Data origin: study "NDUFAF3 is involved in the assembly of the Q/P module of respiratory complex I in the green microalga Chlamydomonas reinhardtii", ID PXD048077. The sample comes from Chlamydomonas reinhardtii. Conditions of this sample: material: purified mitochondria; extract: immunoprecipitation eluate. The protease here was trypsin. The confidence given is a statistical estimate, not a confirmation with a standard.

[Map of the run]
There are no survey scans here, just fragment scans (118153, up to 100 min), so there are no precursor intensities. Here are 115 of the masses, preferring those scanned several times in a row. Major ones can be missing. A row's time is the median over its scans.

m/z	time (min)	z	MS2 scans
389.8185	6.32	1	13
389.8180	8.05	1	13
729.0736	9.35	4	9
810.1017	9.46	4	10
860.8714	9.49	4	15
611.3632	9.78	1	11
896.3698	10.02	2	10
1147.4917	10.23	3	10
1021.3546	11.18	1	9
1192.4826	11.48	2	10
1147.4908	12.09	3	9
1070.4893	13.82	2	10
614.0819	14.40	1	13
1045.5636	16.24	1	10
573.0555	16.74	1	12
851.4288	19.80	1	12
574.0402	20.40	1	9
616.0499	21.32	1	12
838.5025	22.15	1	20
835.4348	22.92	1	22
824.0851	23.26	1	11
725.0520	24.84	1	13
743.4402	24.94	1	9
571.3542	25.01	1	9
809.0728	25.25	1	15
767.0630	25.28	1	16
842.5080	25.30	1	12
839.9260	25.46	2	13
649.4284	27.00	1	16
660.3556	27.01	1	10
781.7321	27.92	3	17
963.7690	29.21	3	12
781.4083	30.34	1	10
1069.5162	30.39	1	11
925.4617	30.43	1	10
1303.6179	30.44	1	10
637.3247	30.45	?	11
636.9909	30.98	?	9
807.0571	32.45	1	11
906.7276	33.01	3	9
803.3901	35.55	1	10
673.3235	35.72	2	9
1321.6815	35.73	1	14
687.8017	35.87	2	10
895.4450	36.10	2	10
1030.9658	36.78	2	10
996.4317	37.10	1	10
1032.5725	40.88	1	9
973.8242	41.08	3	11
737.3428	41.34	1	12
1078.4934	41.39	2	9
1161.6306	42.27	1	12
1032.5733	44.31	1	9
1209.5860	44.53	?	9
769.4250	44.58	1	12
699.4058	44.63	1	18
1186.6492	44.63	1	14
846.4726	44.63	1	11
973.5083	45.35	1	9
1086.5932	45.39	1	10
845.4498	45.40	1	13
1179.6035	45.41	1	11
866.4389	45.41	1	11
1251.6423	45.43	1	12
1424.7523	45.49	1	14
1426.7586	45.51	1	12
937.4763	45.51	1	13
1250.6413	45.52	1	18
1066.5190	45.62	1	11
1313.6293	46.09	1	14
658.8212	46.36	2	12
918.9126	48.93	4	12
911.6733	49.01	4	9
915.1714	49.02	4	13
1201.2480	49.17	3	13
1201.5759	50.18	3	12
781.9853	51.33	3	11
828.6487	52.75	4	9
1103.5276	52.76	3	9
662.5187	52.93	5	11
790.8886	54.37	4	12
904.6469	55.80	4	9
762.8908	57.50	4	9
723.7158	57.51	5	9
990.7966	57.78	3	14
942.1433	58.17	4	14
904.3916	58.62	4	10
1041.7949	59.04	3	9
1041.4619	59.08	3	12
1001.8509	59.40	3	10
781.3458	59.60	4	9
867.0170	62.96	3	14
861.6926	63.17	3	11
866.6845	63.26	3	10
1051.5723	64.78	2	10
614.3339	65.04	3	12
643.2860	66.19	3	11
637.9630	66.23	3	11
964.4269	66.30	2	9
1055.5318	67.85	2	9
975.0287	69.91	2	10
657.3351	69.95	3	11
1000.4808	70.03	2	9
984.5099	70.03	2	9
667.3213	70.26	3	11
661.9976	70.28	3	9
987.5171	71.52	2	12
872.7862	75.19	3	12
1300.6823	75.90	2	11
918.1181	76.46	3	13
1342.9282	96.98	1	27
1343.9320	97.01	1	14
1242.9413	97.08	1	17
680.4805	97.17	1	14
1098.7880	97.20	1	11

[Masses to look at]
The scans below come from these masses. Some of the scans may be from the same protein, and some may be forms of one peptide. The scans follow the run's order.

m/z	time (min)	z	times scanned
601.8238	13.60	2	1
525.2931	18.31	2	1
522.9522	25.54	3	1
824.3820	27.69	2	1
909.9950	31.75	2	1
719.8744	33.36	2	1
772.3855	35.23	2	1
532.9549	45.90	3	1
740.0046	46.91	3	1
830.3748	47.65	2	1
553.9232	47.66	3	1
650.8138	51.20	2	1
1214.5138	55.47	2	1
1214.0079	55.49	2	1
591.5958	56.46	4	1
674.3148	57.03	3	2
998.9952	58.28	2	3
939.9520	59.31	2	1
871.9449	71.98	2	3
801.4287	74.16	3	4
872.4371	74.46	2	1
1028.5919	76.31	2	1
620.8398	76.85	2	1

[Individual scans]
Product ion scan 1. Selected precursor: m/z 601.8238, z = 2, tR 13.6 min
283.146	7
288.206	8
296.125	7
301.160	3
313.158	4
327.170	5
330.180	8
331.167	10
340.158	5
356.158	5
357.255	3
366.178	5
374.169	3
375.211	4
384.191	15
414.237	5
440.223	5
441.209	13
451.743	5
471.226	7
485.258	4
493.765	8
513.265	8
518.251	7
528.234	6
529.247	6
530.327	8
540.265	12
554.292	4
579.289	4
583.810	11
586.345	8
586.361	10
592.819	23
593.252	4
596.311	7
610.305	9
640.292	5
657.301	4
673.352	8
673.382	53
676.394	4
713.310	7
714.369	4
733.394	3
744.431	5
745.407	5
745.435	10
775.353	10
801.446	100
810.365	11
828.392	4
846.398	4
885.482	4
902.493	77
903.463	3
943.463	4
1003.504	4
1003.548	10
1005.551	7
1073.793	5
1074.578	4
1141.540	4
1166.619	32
Match: AGATTGASGTALPK
Estimated confidence: 0.99
Marked peaks: 357.255: y3, 586.361: y6, 673.382: y7, 744.431: y8, 801.446: y9, 902.493: y10, 451.743: y10^2, 1003.548: y11, 1074.578: y12, 775.353: b10, 846.398: b11, 885.482: y10-NH3, 493.765: y11-NH3^2, 384.191: b5-H2O, 441.209: b6-H2O, 828.392: b11-H2O, 592.819: p-H2O^2

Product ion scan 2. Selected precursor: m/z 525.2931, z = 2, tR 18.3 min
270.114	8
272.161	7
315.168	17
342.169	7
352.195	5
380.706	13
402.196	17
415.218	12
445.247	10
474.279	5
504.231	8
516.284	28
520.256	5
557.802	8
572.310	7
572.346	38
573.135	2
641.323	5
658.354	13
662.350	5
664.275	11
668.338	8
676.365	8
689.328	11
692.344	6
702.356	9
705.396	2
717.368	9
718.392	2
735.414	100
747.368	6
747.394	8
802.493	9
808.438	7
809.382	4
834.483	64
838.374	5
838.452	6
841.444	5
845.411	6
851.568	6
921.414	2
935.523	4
Match: NTVYVVAQR
Estimated confidence: 0.99
Marked peaks: 572.346: y5, 735.414: y6, 834.483: y7, 935.523: y8, 315.168: b3, 676.365: b6, 747.394: b7, 718.392: y6-NH3, 658.354: b6-H2O, 516.284: p-H2O^2

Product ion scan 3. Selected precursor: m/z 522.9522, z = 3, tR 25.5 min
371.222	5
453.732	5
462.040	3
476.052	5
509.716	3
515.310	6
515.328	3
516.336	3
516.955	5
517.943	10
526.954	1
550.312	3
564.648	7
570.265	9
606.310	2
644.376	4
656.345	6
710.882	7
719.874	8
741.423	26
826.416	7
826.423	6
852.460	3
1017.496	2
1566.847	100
Match: KQVGHFEPELVAGR
Estimated confidence: 0.90
Marked peaks: 515.328: y5, 644.376: y6, 741.423: y7, 371.222: y7^2, 606.310: y11^2, 719.874: y13^2, 550.312: b5, 826.423: b7, 852.460: y8-H2O, 710.882: y13-H2O^2, 453.732: b8-NH3^2, 516.955: p-H2O^3, 1566.847: p

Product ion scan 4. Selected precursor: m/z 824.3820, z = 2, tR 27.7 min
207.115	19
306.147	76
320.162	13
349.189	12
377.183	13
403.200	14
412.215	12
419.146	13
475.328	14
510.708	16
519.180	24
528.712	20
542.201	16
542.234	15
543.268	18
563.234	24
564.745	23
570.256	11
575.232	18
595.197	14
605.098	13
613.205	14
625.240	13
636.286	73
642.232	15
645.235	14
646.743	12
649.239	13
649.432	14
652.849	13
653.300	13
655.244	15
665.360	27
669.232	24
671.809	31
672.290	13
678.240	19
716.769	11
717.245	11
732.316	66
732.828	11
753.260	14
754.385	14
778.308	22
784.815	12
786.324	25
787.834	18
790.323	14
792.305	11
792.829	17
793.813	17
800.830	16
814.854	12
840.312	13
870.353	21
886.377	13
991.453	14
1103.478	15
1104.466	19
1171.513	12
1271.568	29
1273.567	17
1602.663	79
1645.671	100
Match: YAAAPAC(cam)YDAAYAAAK
Estimated confidence: 0.90
Marked peaks: 665.360: y7, 1103.478: y10, 1271.568: y12, 636.286: y12^2, 671.809: y13^2, 306.147: b3, 377.183: b4, 207.115: a2, 349.189: a4

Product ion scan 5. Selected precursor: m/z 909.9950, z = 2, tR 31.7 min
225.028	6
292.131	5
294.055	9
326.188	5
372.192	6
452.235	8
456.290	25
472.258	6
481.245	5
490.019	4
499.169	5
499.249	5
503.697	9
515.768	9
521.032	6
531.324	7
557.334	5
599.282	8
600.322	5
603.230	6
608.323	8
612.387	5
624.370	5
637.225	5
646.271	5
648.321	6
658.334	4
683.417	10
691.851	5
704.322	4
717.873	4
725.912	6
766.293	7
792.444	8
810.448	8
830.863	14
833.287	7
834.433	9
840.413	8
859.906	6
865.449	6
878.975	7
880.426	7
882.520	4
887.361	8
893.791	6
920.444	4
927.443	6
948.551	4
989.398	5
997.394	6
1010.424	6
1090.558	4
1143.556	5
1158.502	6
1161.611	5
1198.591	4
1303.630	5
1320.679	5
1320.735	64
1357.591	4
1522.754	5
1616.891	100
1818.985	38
Match: TTPAQPGGVQAQAGVPAIR
Estimated confidence: 0.90
Marked peaks: 456.290: y4, 612.387: y6, 683.417: y7, 882.520: y9, 1320.735: y14, 1616.891: y17, 499.249: b5, 481.245: b5-H2O, 920.444: b10-NH3, 1818.985: p

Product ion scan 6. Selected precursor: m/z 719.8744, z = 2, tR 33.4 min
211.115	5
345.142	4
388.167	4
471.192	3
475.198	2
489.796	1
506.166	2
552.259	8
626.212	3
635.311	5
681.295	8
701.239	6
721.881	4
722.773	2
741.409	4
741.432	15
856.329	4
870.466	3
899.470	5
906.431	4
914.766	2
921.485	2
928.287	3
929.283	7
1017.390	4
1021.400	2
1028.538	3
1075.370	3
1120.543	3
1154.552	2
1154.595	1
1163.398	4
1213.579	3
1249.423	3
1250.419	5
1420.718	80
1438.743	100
Match: QVGHFEPELVAGR
Estimated confidence: 0.90
Marked peaks: 741.432: y7, 870.466: y8, 1154.595: y10, 552.259: b5-NH3, 681.295: b6-NH3, 1438.743: p

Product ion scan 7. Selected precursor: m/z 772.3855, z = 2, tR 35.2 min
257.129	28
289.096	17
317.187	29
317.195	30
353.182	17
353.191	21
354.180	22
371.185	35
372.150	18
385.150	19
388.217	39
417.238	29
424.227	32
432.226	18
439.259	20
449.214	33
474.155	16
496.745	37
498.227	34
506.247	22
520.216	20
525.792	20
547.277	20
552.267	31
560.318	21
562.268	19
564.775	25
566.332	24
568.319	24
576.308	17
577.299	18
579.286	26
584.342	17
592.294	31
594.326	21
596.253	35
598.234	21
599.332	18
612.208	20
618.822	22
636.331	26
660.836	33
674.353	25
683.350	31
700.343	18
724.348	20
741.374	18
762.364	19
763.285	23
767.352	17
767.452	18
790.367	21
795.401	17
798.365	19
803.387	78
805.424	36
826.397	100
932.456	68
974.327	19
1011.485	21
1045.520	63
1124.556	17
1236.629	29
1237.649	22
Match: ELQQLEGSLNDAAR
Estimated confidence: 0.90
Marked peaks: 317.195: y3, 432.226: y4, 803.387: y8, 932.456: y9, 1045.520: y10, 741.374: b6, 353.182: b3-H2O, 594.326: b5-H2O, 724.348: b6-NH3

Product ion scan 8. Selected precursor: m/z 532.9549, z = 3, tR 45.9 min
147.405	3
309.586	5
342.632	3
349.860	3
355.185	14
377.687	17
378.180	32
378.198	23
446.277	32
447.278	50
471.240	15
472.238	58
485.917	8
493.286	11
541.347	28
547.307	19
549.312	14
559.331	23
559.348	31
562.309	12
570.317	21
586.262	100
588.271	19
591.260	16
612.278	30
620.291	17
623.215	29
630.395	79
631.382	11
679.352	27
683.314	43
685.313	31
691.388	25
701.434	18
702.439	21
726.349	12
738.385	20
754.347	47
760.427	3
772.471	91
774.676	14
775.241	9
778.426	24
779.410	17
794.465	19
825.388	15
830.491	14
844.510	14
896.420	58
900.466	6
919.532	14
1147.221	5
Match: AHVYDPAAAAALVATR
Estimated confidence: 0.99
Marked peaks: 446.277: y4, 559.348: y5, 630.395: y6, 701.434: y7, 772.471: y8, 471.240: b4, 586.262: b5, 683.314: b6, 754.347: b7, 377.687: b7^2, 825.388: b8, 896.420: b9, 541.347: y5-H2O

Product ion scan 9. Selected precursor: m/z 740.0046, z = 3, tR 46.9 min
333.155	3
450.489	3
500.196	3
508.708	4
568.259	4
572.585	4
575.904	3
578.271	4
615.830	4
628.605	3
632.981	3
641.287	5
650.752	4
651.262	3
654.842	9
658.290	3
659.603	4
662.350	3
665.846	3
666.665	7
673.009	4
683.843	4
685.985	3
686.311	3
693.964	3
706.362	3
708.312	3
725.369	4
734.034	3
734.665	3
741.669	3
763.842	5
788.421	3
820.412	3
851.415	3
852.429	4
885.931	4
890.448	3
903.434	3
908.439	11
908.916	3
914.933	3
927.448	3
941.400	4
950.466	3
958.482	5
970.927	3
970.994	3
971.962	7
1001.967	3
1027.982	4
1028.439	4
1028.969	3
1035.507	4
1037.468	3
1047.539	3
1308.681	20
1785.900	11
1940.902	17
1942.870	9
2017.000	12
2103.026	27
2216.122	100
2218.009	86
Match: YNSSFHC(cam)FQEIVKNEGMK
Estimated confidence: 0.90
Marked peaks: 578.271: y5, 706.362: y6, 1047.539: y9, 927.448: y15^2, 1940.902: y16, 1027.982: y17^2, 650.752: b10^2, 970.927: b16^2, 2218.009: p
Further peaks fit a co-eluting peptide: LSTEGVDKIHDLGPLSDYEK (3+, m/z 739.37): 851.415: y7, 908.439: y8, 1308.681: b12, 1785.900: y16, 2103.026: y19

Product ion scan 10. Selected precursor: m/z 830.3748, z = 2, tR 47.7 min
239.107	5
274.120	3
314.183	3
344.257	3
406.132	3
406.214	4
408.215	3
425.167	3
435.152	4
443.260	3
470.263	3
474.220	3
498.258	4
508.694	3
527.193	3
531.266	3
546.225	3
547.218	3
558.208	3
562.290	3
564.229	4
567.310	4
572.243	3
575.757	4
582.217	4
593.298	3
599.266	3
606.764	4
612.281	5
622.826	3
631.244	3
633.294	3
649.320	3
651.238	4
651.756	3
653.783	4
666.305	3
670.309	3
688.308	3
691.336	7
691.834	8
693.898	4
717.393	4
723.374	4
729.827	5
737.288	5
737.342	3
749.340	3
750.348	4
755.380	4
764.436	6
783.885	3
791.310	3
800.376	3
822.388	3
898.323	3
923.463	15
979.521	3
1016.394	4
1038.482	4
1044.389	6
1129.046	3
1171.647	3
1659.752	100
Match: YN(deam)SSFHC(cam)FQEIVK
Estimated confidence: 0.50
Marked peaks: 923.463: y7, 691.336: y11^2, 737.288: b6, 1044.389: b8, 651.238: b10^2, 435.152: b4-H2O, 582.217: b5-H2O, 1016.394: a8, 1659.752: p, 691.834: y11^2 M+1

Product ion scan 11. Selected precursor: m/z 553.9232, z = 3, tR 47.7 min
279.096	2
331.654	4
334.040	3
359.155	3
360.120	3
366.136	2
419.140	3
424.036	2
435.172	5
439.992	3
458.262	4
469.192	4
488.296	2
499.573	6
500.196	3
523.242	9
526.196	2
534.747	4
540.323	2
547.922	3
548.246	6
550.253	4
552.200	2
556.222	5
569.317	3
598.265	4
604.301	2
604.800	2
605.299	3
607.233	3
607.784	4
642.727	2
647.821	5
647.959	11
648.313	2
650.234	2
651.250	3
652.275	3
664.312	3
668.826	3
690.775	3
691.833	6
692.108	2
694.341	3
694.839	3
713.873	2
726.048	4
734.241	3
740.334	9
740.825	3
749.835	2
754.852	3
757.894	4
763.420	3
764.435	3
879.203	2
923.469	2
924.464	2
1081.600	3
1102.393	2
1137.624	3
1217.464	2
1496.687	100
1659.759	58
Match: YN(deam)SSFHC(cam)FQEIVK
Estimated confidence: 0.90
Marked peaks: 923.469: y7, 604.301: y9^2, 647.821: y10^2, 1496.687: y12, 279.096: b2, 366.136: b3, 651.250: b10^2, 740.334: y12-NH3^2, 642.727: b10-NH3^2, 547.922: p-H2O^3, 548.246: p-NH3^3, 1659.759: p, 604.800: y9^2 M+1, 605.299: y9^2 M+2, 924.464: y7 M+1

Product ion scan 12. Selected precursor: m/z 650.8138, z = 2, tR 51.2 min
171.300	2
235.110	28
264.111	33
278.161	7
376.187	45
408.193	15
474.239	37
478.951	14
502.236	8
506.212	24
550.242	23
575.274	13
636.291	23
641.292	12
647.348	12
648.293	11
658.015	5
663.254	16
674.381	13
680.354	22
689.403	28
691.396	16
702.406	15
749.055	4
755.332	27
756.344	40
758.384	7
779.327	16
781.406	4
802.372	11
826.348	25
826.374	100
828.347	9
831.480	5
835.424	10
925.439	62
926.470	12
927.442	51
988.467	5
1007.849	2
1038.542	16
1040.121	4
Match: DFIVANYAEMK
Estimated confidence: 0.99
Marked peaks: 641.292: y5, 755.332: y6, 826.374: y7, 925.439: y8, 1038.542: y9, 376.187: b3, 235.110: a2

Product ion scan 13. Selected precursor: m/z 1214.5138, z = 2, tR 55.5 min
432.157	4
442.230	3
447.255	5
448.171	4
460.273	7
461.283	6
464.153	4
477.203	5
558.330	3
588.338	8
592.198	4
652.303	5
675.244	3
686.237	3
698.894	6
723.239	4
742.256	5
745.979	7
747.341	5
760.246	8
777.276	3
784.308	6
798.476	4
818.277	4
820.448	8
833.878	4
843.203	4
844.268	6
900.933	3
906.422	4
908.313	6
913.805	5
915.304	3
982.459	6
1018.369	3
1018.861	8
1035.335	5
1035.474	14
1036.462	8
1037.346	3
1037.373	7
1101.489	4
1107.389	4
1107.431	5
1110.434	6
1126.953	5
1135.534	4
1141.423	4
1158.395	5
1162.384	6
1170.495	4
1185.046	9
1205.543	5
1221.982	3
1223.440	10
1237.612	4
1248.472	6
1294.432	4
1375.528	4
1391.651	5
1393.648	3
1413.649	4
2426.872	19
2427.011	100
Match: NADMSEEMQADAVDC(cam)ATQALEK selected as M+1
Estimated confidence: 0.85
Also possible: NADMSEEMQ(deam)ADAVDC(cam)ATQALEK (0.05)
A deamidated peptide is hard to tell from a heavier isotope of the unmodified one.
Marked peaks for the leading candidate: 460.273: y4, 588.338: y5, 1035.474: y9, 1391.651: y13, 432.157: b4, 777.276: b7, 908.313: b8, 1107.389: b10, 652.303: y12-NH3^2, 760.246: b7-NH3, 1018.369: b9-H2O, 1375.528: b13-NH3, 2427.011: p

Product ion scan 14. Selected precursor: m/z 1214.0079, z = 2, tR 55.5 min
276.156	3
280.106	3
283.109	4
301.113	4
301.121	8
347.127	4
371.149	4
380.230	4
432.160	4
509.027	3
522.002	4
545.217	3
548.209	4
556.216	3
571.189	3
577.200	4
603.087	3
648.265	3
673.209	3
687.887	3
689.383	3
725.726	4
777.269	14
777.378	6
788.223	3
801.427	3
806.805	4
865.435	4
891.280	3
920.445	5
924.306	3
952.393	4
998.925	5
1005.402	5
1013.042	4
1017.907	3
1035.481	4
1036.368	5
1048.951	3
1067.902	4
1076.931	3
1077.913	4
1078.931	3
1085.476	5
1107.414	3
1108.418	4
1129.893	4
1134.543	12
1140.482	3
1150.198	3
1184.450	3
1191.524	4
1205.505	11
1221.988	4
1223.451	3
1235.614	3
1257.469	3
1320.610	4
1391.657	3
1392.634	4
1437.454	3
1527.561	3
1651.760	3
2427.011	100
Match: NADMSEEMQADAVDC(cam)ATQALEK
Estimated confidence: 0.90
Marked peaks: 276.156: y2, 689.383: y6, 920.445: y8, 1035.481: y9, 1134.543: y10, 1320.610: y12, 1391.657: y13, 301.113: b3, 432.160: b4, 777.269: b7, 1036.368: b9, 1107.414: b10, 283.109: b3-H2O, 891.280: b8-NH3, 1205.505: p-NH3^2, 2427.011: p

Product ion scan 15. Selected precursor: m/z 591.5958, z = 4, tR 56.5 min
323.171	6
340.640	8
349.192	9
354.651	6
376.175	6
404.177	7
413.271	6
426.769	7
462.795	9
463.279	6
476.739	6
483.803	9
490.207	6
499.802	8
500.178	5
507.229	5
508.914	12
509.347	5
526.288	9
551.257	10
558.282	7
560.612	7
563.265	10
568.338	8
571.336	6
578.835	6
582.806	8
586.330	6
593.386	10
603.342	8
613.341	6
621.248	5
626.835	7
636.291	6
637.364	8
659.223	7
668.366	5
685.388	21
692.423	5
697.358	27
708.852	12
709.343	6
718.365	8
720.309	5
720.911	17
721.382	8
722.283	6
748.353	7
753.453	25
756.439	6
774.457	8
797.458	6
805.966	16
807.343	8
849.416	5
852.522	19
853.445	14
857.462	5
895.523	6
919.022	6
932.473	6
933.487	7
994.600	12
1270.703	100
Match: KVLVSPEVAAVPLKDVDGQLASK
Estimated confidence: 0.90
Marked peaks: 603.342: y6, 718.365: y7, 932.473: y9, 1270.703: y12, 685.388: y13^2, 720.911: y14^2, 756.439: y15^2, 805.966: y16^2, 919.022: y18^2, 753.453: b7, 852.522: b8, 426.769: b8^2, 994.600: b10, 586.330: y6-NH3, 797.458: y16-NH3^2, 509.347: b5-H2O, 668.366: PLKDVD internal

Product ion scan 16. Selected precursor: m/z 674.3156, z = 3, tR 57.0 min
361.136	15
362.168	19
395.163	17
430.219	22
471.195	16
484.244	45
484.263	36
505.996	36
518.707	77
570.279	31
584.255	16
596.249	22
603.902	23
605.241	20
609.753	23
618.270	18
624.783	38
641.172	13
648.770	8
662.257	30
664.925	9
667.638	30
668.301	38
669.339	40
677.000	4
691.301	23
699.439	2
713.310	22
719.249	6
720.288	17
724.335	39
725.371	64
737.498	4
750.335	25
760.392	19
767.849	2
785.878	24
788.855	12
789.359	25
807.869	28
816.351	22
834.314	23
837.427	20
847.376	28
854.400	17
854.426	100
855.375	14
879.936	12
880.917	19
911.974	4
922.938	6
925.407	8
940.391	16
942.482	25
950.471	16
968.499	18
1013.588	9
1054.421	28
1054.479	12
Match: ELTTEIDNNIEQISSYK, carrying an aluminium ion in place of three protons (+23.958 Da) at an undetermined site
Estimated confidence: 0.40
Marked peaks: 484.244: y4, 725.371: y6, 854.426: y7, 484.263: y8^2, 724.335: y12^2, 788.855: y13^2, 940.391: b8, 1054.421: b9, 950.471: y8-NH3, 880.917: y15-H2O^2, 669.339: b6-H2O, 668.301: p-H2O^3

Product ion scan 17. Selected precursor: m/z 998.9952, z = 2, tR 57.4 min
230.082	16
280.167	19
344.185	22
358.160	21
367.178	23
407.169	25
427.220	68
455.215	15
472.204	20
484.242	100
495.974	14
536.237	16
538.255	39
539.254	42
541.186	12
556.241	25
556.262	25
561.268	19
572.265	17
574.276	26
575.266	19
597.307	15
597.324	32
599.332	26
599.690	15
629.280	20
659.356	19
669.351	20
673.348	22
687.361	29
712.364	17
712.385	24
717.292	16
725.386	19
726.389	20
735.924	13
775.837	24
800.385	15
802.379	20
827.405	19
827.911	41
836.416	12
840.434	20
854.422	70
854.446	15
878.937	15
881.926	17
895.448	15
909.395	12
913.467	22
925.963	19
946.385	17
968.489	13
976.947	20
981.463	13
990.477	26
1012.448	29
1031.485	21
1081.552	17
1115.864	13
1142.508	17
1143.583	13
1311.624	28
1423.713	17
Match: ELTTEIDNNIEQISSYK
Estimated confidence: 0.99
Marked peaks: 484.242: y4, 597.324: y5, 725.386: y6, 854.422: y7, 1081.552: y9, 1423.713: y12, 712.364: y12^2, 827.405: y14^2, 344.185: b3, 574.276: b5, 687.361: b6, 802.379: b7, 836.416: y7-H2O, 925.963: y16-NH3^2, 427.220: b4-H2O, 556.262: b5-H2O, 669.351: b6-H2O, 1012.448: b9-H2O, 990.477: p-NH3^2, 358.160: EID internal, 472.204: EIDN internal

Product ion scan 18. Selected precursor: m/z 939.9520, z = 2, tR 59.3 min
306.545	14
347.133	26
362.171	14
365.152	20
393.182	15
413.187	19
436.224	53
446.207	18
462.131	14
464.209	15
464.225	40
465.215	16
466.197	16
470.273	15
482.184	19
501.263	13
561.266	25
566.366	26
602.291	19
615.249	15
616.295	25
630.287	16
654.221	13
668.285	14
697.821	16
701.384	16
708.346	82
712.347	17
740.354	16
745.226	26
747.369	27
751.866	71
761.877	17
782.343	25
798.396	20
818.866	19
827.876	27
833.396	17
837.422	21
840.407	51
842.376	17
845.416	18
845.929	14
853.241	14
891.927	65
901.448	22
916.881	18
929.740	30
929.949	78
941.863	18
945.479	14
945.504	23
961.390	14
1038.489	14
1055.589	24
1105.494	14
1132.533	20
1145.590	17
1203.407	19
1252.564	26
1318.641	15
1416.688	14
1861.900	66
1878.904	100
Match: GGVYSPSVQYTLYDMAK
Estimated confidence: 0.99
Marked peaks: 464.225: y4, 740.354: y6, 1132.533: y9, 616.295: y10^2, 1318.641: y11, 708.346: y12^2, 751.866: y13^2, 833.396: y14^2, 464.209: b5, 561.266: b6, 747.369: b8, 1038.489: b10, 446.207: b5-H2O, 630.287: b7-H2O, 1878.904: p

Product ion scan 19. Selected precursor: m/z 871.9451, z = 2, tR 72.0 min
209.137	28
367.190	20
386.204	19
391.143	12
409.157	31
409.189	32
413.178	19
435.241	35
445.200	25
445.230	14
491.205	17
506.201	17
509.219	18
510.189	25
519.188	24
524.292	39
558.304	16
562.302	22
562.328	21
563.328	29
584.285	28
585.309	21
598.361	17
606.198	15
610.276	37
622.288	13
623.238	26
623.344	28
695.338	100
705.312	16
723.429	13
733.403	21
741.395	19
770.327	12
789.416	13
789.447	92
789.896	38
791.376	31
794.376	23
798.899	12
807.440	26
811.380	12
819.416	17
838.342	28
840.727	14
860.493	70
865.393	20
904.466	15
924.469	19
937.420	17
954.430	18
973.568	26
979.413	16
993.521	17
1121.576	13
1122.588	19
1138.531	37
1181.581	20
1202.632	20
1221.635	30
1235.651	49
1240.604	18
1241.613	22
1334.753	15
Match: NFM(ox)VDFLAGGLSAAVSK
Estimated confidence: 0.99
Marked peaks: 562.328: y6, 789.447: y9, 860.493: y10, 973.568: y11, 1235.651: y13, 1334.753: y14, 741.395: y15^2, 409.157: b3, 623.238: b5, 770.327: b6, 954.430: b8, 1181.581: b11, 391.143: b3-H2O, 491.205: b4-NH3, 819.416: b7-CH4SO, 865.393: b7-H2O, 937.420: b8-NH3

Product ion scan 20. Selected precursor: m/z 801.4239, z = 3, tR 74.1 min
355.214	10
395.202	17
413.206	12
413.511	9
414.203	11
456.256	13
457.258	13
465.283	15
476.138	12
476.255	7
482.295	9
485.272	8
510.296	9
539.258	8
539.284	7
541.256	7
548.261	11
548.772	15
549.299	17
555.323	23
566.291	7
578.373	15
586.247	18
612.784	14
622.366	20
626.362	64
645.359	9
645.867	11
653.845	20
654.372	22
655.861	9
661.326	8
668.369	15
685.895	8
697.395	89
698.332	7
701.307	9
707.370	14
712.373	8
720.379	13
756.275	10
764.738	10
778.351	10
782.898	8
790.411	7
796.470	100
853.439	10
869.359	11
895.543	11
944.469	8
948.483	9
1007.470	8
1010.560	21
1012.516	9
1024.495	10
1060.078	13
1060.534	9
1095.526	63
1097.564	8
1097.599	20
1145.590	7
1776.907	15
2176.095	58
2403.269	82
Match: LLGPELDGN(deam)GGAPLSDVVAAVTAHK
Estimated confidence: 0.85
Marked peaks: 355.214: y3, 456.256: y4, 555.323: y5, 626.362: y6, 697.395: y7, 796.470: y8, 895.543: y9, 1010.560: y10, 1097.599: y11, 549.299: y11^2, 654.372: y13^2, 2176.095: y23, 510.296: b5, 1024.495: b11, 1095.526: b12, 1776.907: b19, 645.359: y13-H2O^2, 645.867: y13-NH3^2, 720.379: b7-H2O, 1007.470: b11-NH3, 482.295: a5, 413.206: PLSD internal

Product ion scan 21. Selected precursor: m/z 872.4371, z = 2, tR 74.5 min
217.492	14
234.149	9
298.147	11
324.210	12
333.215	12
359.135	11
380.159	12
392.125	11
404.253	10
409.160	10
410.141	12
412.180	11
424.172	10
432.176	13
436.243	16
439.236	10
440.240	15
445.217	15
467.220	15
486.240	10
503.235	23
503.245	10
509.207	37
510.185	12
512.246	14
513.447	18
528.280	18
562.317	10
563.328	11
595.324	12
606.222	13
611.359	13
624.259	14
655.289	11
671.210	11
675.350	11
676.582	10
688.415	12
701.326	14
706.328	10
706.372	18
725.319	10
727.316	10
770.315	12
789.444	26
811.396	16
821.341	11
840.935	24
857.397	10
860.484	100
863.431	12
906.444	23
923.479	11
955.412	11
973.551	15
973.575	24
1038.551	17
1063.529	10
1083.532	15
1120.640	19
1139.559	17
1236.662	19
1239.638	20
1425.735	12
Against scan 19, this peptide measures about 0.98 Da heavier. Recurring here: that scan's y6, y9, y10 and y11. Shifted by that mass: scan 19's b3 to 410.141, b8 to 955.412.
Match: N(deam)FM(ox)VDFLAGGLSAAVSK
Estimated confidence: 0.95
Marked peaks: 234.149: y2, 333.215: y3, 404.253: y4, 562.317: y6, 789.444: y9, 860.484: y10, 973.575: y11, 1120.640: y12, 410.141: b3, 509.207: b4, 955.412: b8, 392.125: b3-H2O, 606.222: b5-H2O, 863.431: p-H2O^2

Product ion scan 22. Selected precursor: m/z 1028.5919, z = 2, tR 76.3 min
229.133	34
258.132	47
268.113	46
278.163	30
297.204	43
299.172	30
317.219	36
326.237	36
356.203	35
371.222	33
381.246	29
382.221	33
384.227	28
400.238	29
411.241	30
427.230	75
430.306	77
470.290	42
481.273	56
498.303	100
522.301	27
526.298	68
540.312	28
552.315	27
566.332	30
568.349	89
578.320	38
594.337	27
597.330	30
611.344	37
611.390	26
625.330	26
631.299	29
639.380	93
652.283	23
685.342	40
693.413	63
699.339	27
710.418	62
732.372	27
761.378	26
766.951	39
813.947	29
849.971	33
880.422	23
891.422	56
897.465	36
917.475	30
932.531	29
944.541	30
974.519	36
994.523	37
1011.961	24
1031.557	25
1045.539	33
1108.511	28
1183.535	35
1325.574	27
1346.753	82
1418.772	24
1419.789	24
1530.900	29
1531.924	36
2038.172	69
Match: AVAGAGVLAGYDQLQVILLGK
Estimated confidence: 0.90
Marked peaks: 317.219: y3, 430.306: y4, 1346.753: y12, 1530.900: y14, 299.172: b4, 427.230: b6, 526.298: b7, 639.380: b8, 710.418: b9, 1045.539: b12, 498.303: a7, 611.390: a8

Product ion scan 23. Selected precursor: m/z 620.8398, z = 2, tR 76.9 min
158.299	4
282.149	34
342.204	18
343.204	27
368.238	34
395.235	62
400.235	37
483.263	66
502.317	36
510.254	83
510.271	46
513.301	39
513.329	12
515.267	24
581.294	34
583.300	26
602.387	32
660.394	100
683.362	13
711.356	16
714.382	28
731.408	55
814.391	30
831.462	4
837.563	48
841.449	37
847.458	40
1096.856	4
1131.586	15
Match: (pyro)-QGLLDAFLGPAR
Estimated confidence: 0.95
Marked peaks: 343.204: y3, 400.235: y4, 660.394: y6, 731.408: y7, 282.149: b3, 395.235: b4, 510.254: b5, 581.294: b6, 841.449: b8, 714.382: y7-NH3, 342.204: LLD internal

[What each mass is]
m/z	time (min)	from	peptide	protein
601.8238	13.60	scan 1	AGATTGASGTALPK	Uncharacterized protein (A8J907)
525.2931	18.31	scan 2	NTVYVVAQR	Uricase (A0A2K3D311)
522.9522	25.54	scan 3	KQVGHFEPELVAGR	Asa1
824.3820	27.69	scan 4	YAAAPAC(cam)YDAAYAAAK	Uricase (A0A2K3D311)
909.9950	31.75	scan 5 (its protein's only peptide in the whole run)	TTPAQPGGVQAQAGVPAIR	Serine hydrolase domain-containing protein (A0A2K3D7P5) (rests on one peptide)
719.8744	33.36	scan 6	QVGHFEPELVAGR	Asa1
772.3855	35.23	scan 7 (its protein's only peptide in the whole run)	ELQQLEGSLNDAAR	Large ribosomal subunit protein bL25 beta domain-containing protein (A0A2K3E0K7) (rests on one peptide)
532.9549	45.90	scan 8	AHVYDPAAAAALVATR	Mitochondrial ribosomal protein S17 (A0A2K3DKB4)
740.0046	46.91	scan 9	YNSSFHC(cam)FQEIVKNEGMK	ABT
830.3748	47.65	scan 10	YN(deam)SSFHC(cam)FQEIVK (uncertain)	ABT, if the peptide is right
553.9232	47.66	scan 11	YN(deam)SSFHC(cam)FQEIVK	ABT
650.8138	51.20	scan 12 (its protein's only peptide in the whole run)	DFIVANYAEMK	NADH:ubiquinone oxidoreductase B8 subunit (Q6V9A9) (rests on one peptide)
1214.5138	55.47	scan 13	NADMSEEMQADAVDC(cam)ATQALEK selected as M+1	Dynein 8 kDa light chain, flagellar outer arm (Q39580)
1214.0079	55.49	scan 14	NADMSEEMQADAVDC(cam)ATQALEK	Dynein 8 kDa light chain, flagellar outer arm (Q39580)
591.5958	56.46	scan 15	KVLVSPEVAAVPLKDVDGQLASK	Asa1
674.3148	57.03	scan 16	ELTTEIDNNIEQISSYK with an aluminium ion in place of three protons (+23.958 Da) (unlocalised) (only a guess)	-
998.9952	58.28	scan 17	ELTTEIDNNIEQISSYK	-
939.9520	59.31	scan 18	GGVYSPSVQYTLYDMAK	Uricase (A0A2K3D311)
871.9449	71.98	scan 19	NFM(ox)VDFLAGGLSAAVSK	ABT
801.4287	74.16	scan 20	LLGPELDGN(deam)GGAPLSDVVAAVTAHK	Asa1
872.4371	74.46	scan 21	N(deam)FM(ox)VDFLAGGLSAAVSK	ABT
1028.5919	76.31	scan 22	AVAGAGVLAGYDQLQVILLGK	ABT
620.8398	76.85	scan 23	(pyro)-QGLLDAFLGPAR	Uricase (A0A2K3D311)

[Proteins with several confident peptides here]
- Scans 2, 4, 18 and 23: 4 peptides of Uricase (CHLRE_12g504950v5, A0A2K3D311). These scans cover residues 63-71 and 190-234 of its 295 residues.
- Scans 3, 6, 15 and 20: 4 peptides of ATP syntase-associated protein ASA1 (Asa1, Q85KI7). These scans cover residues 221-243, 318-342 and 561-574 of its 576 residues.
- Scans 9, 11, 19, 21 and 22: 4 peptides of ADP,ATP carrier protein (ABT, P27080). These scans cover residues 7-23, 251-268 and 281-301 of its 308 residues. Scan 10 may belong here too.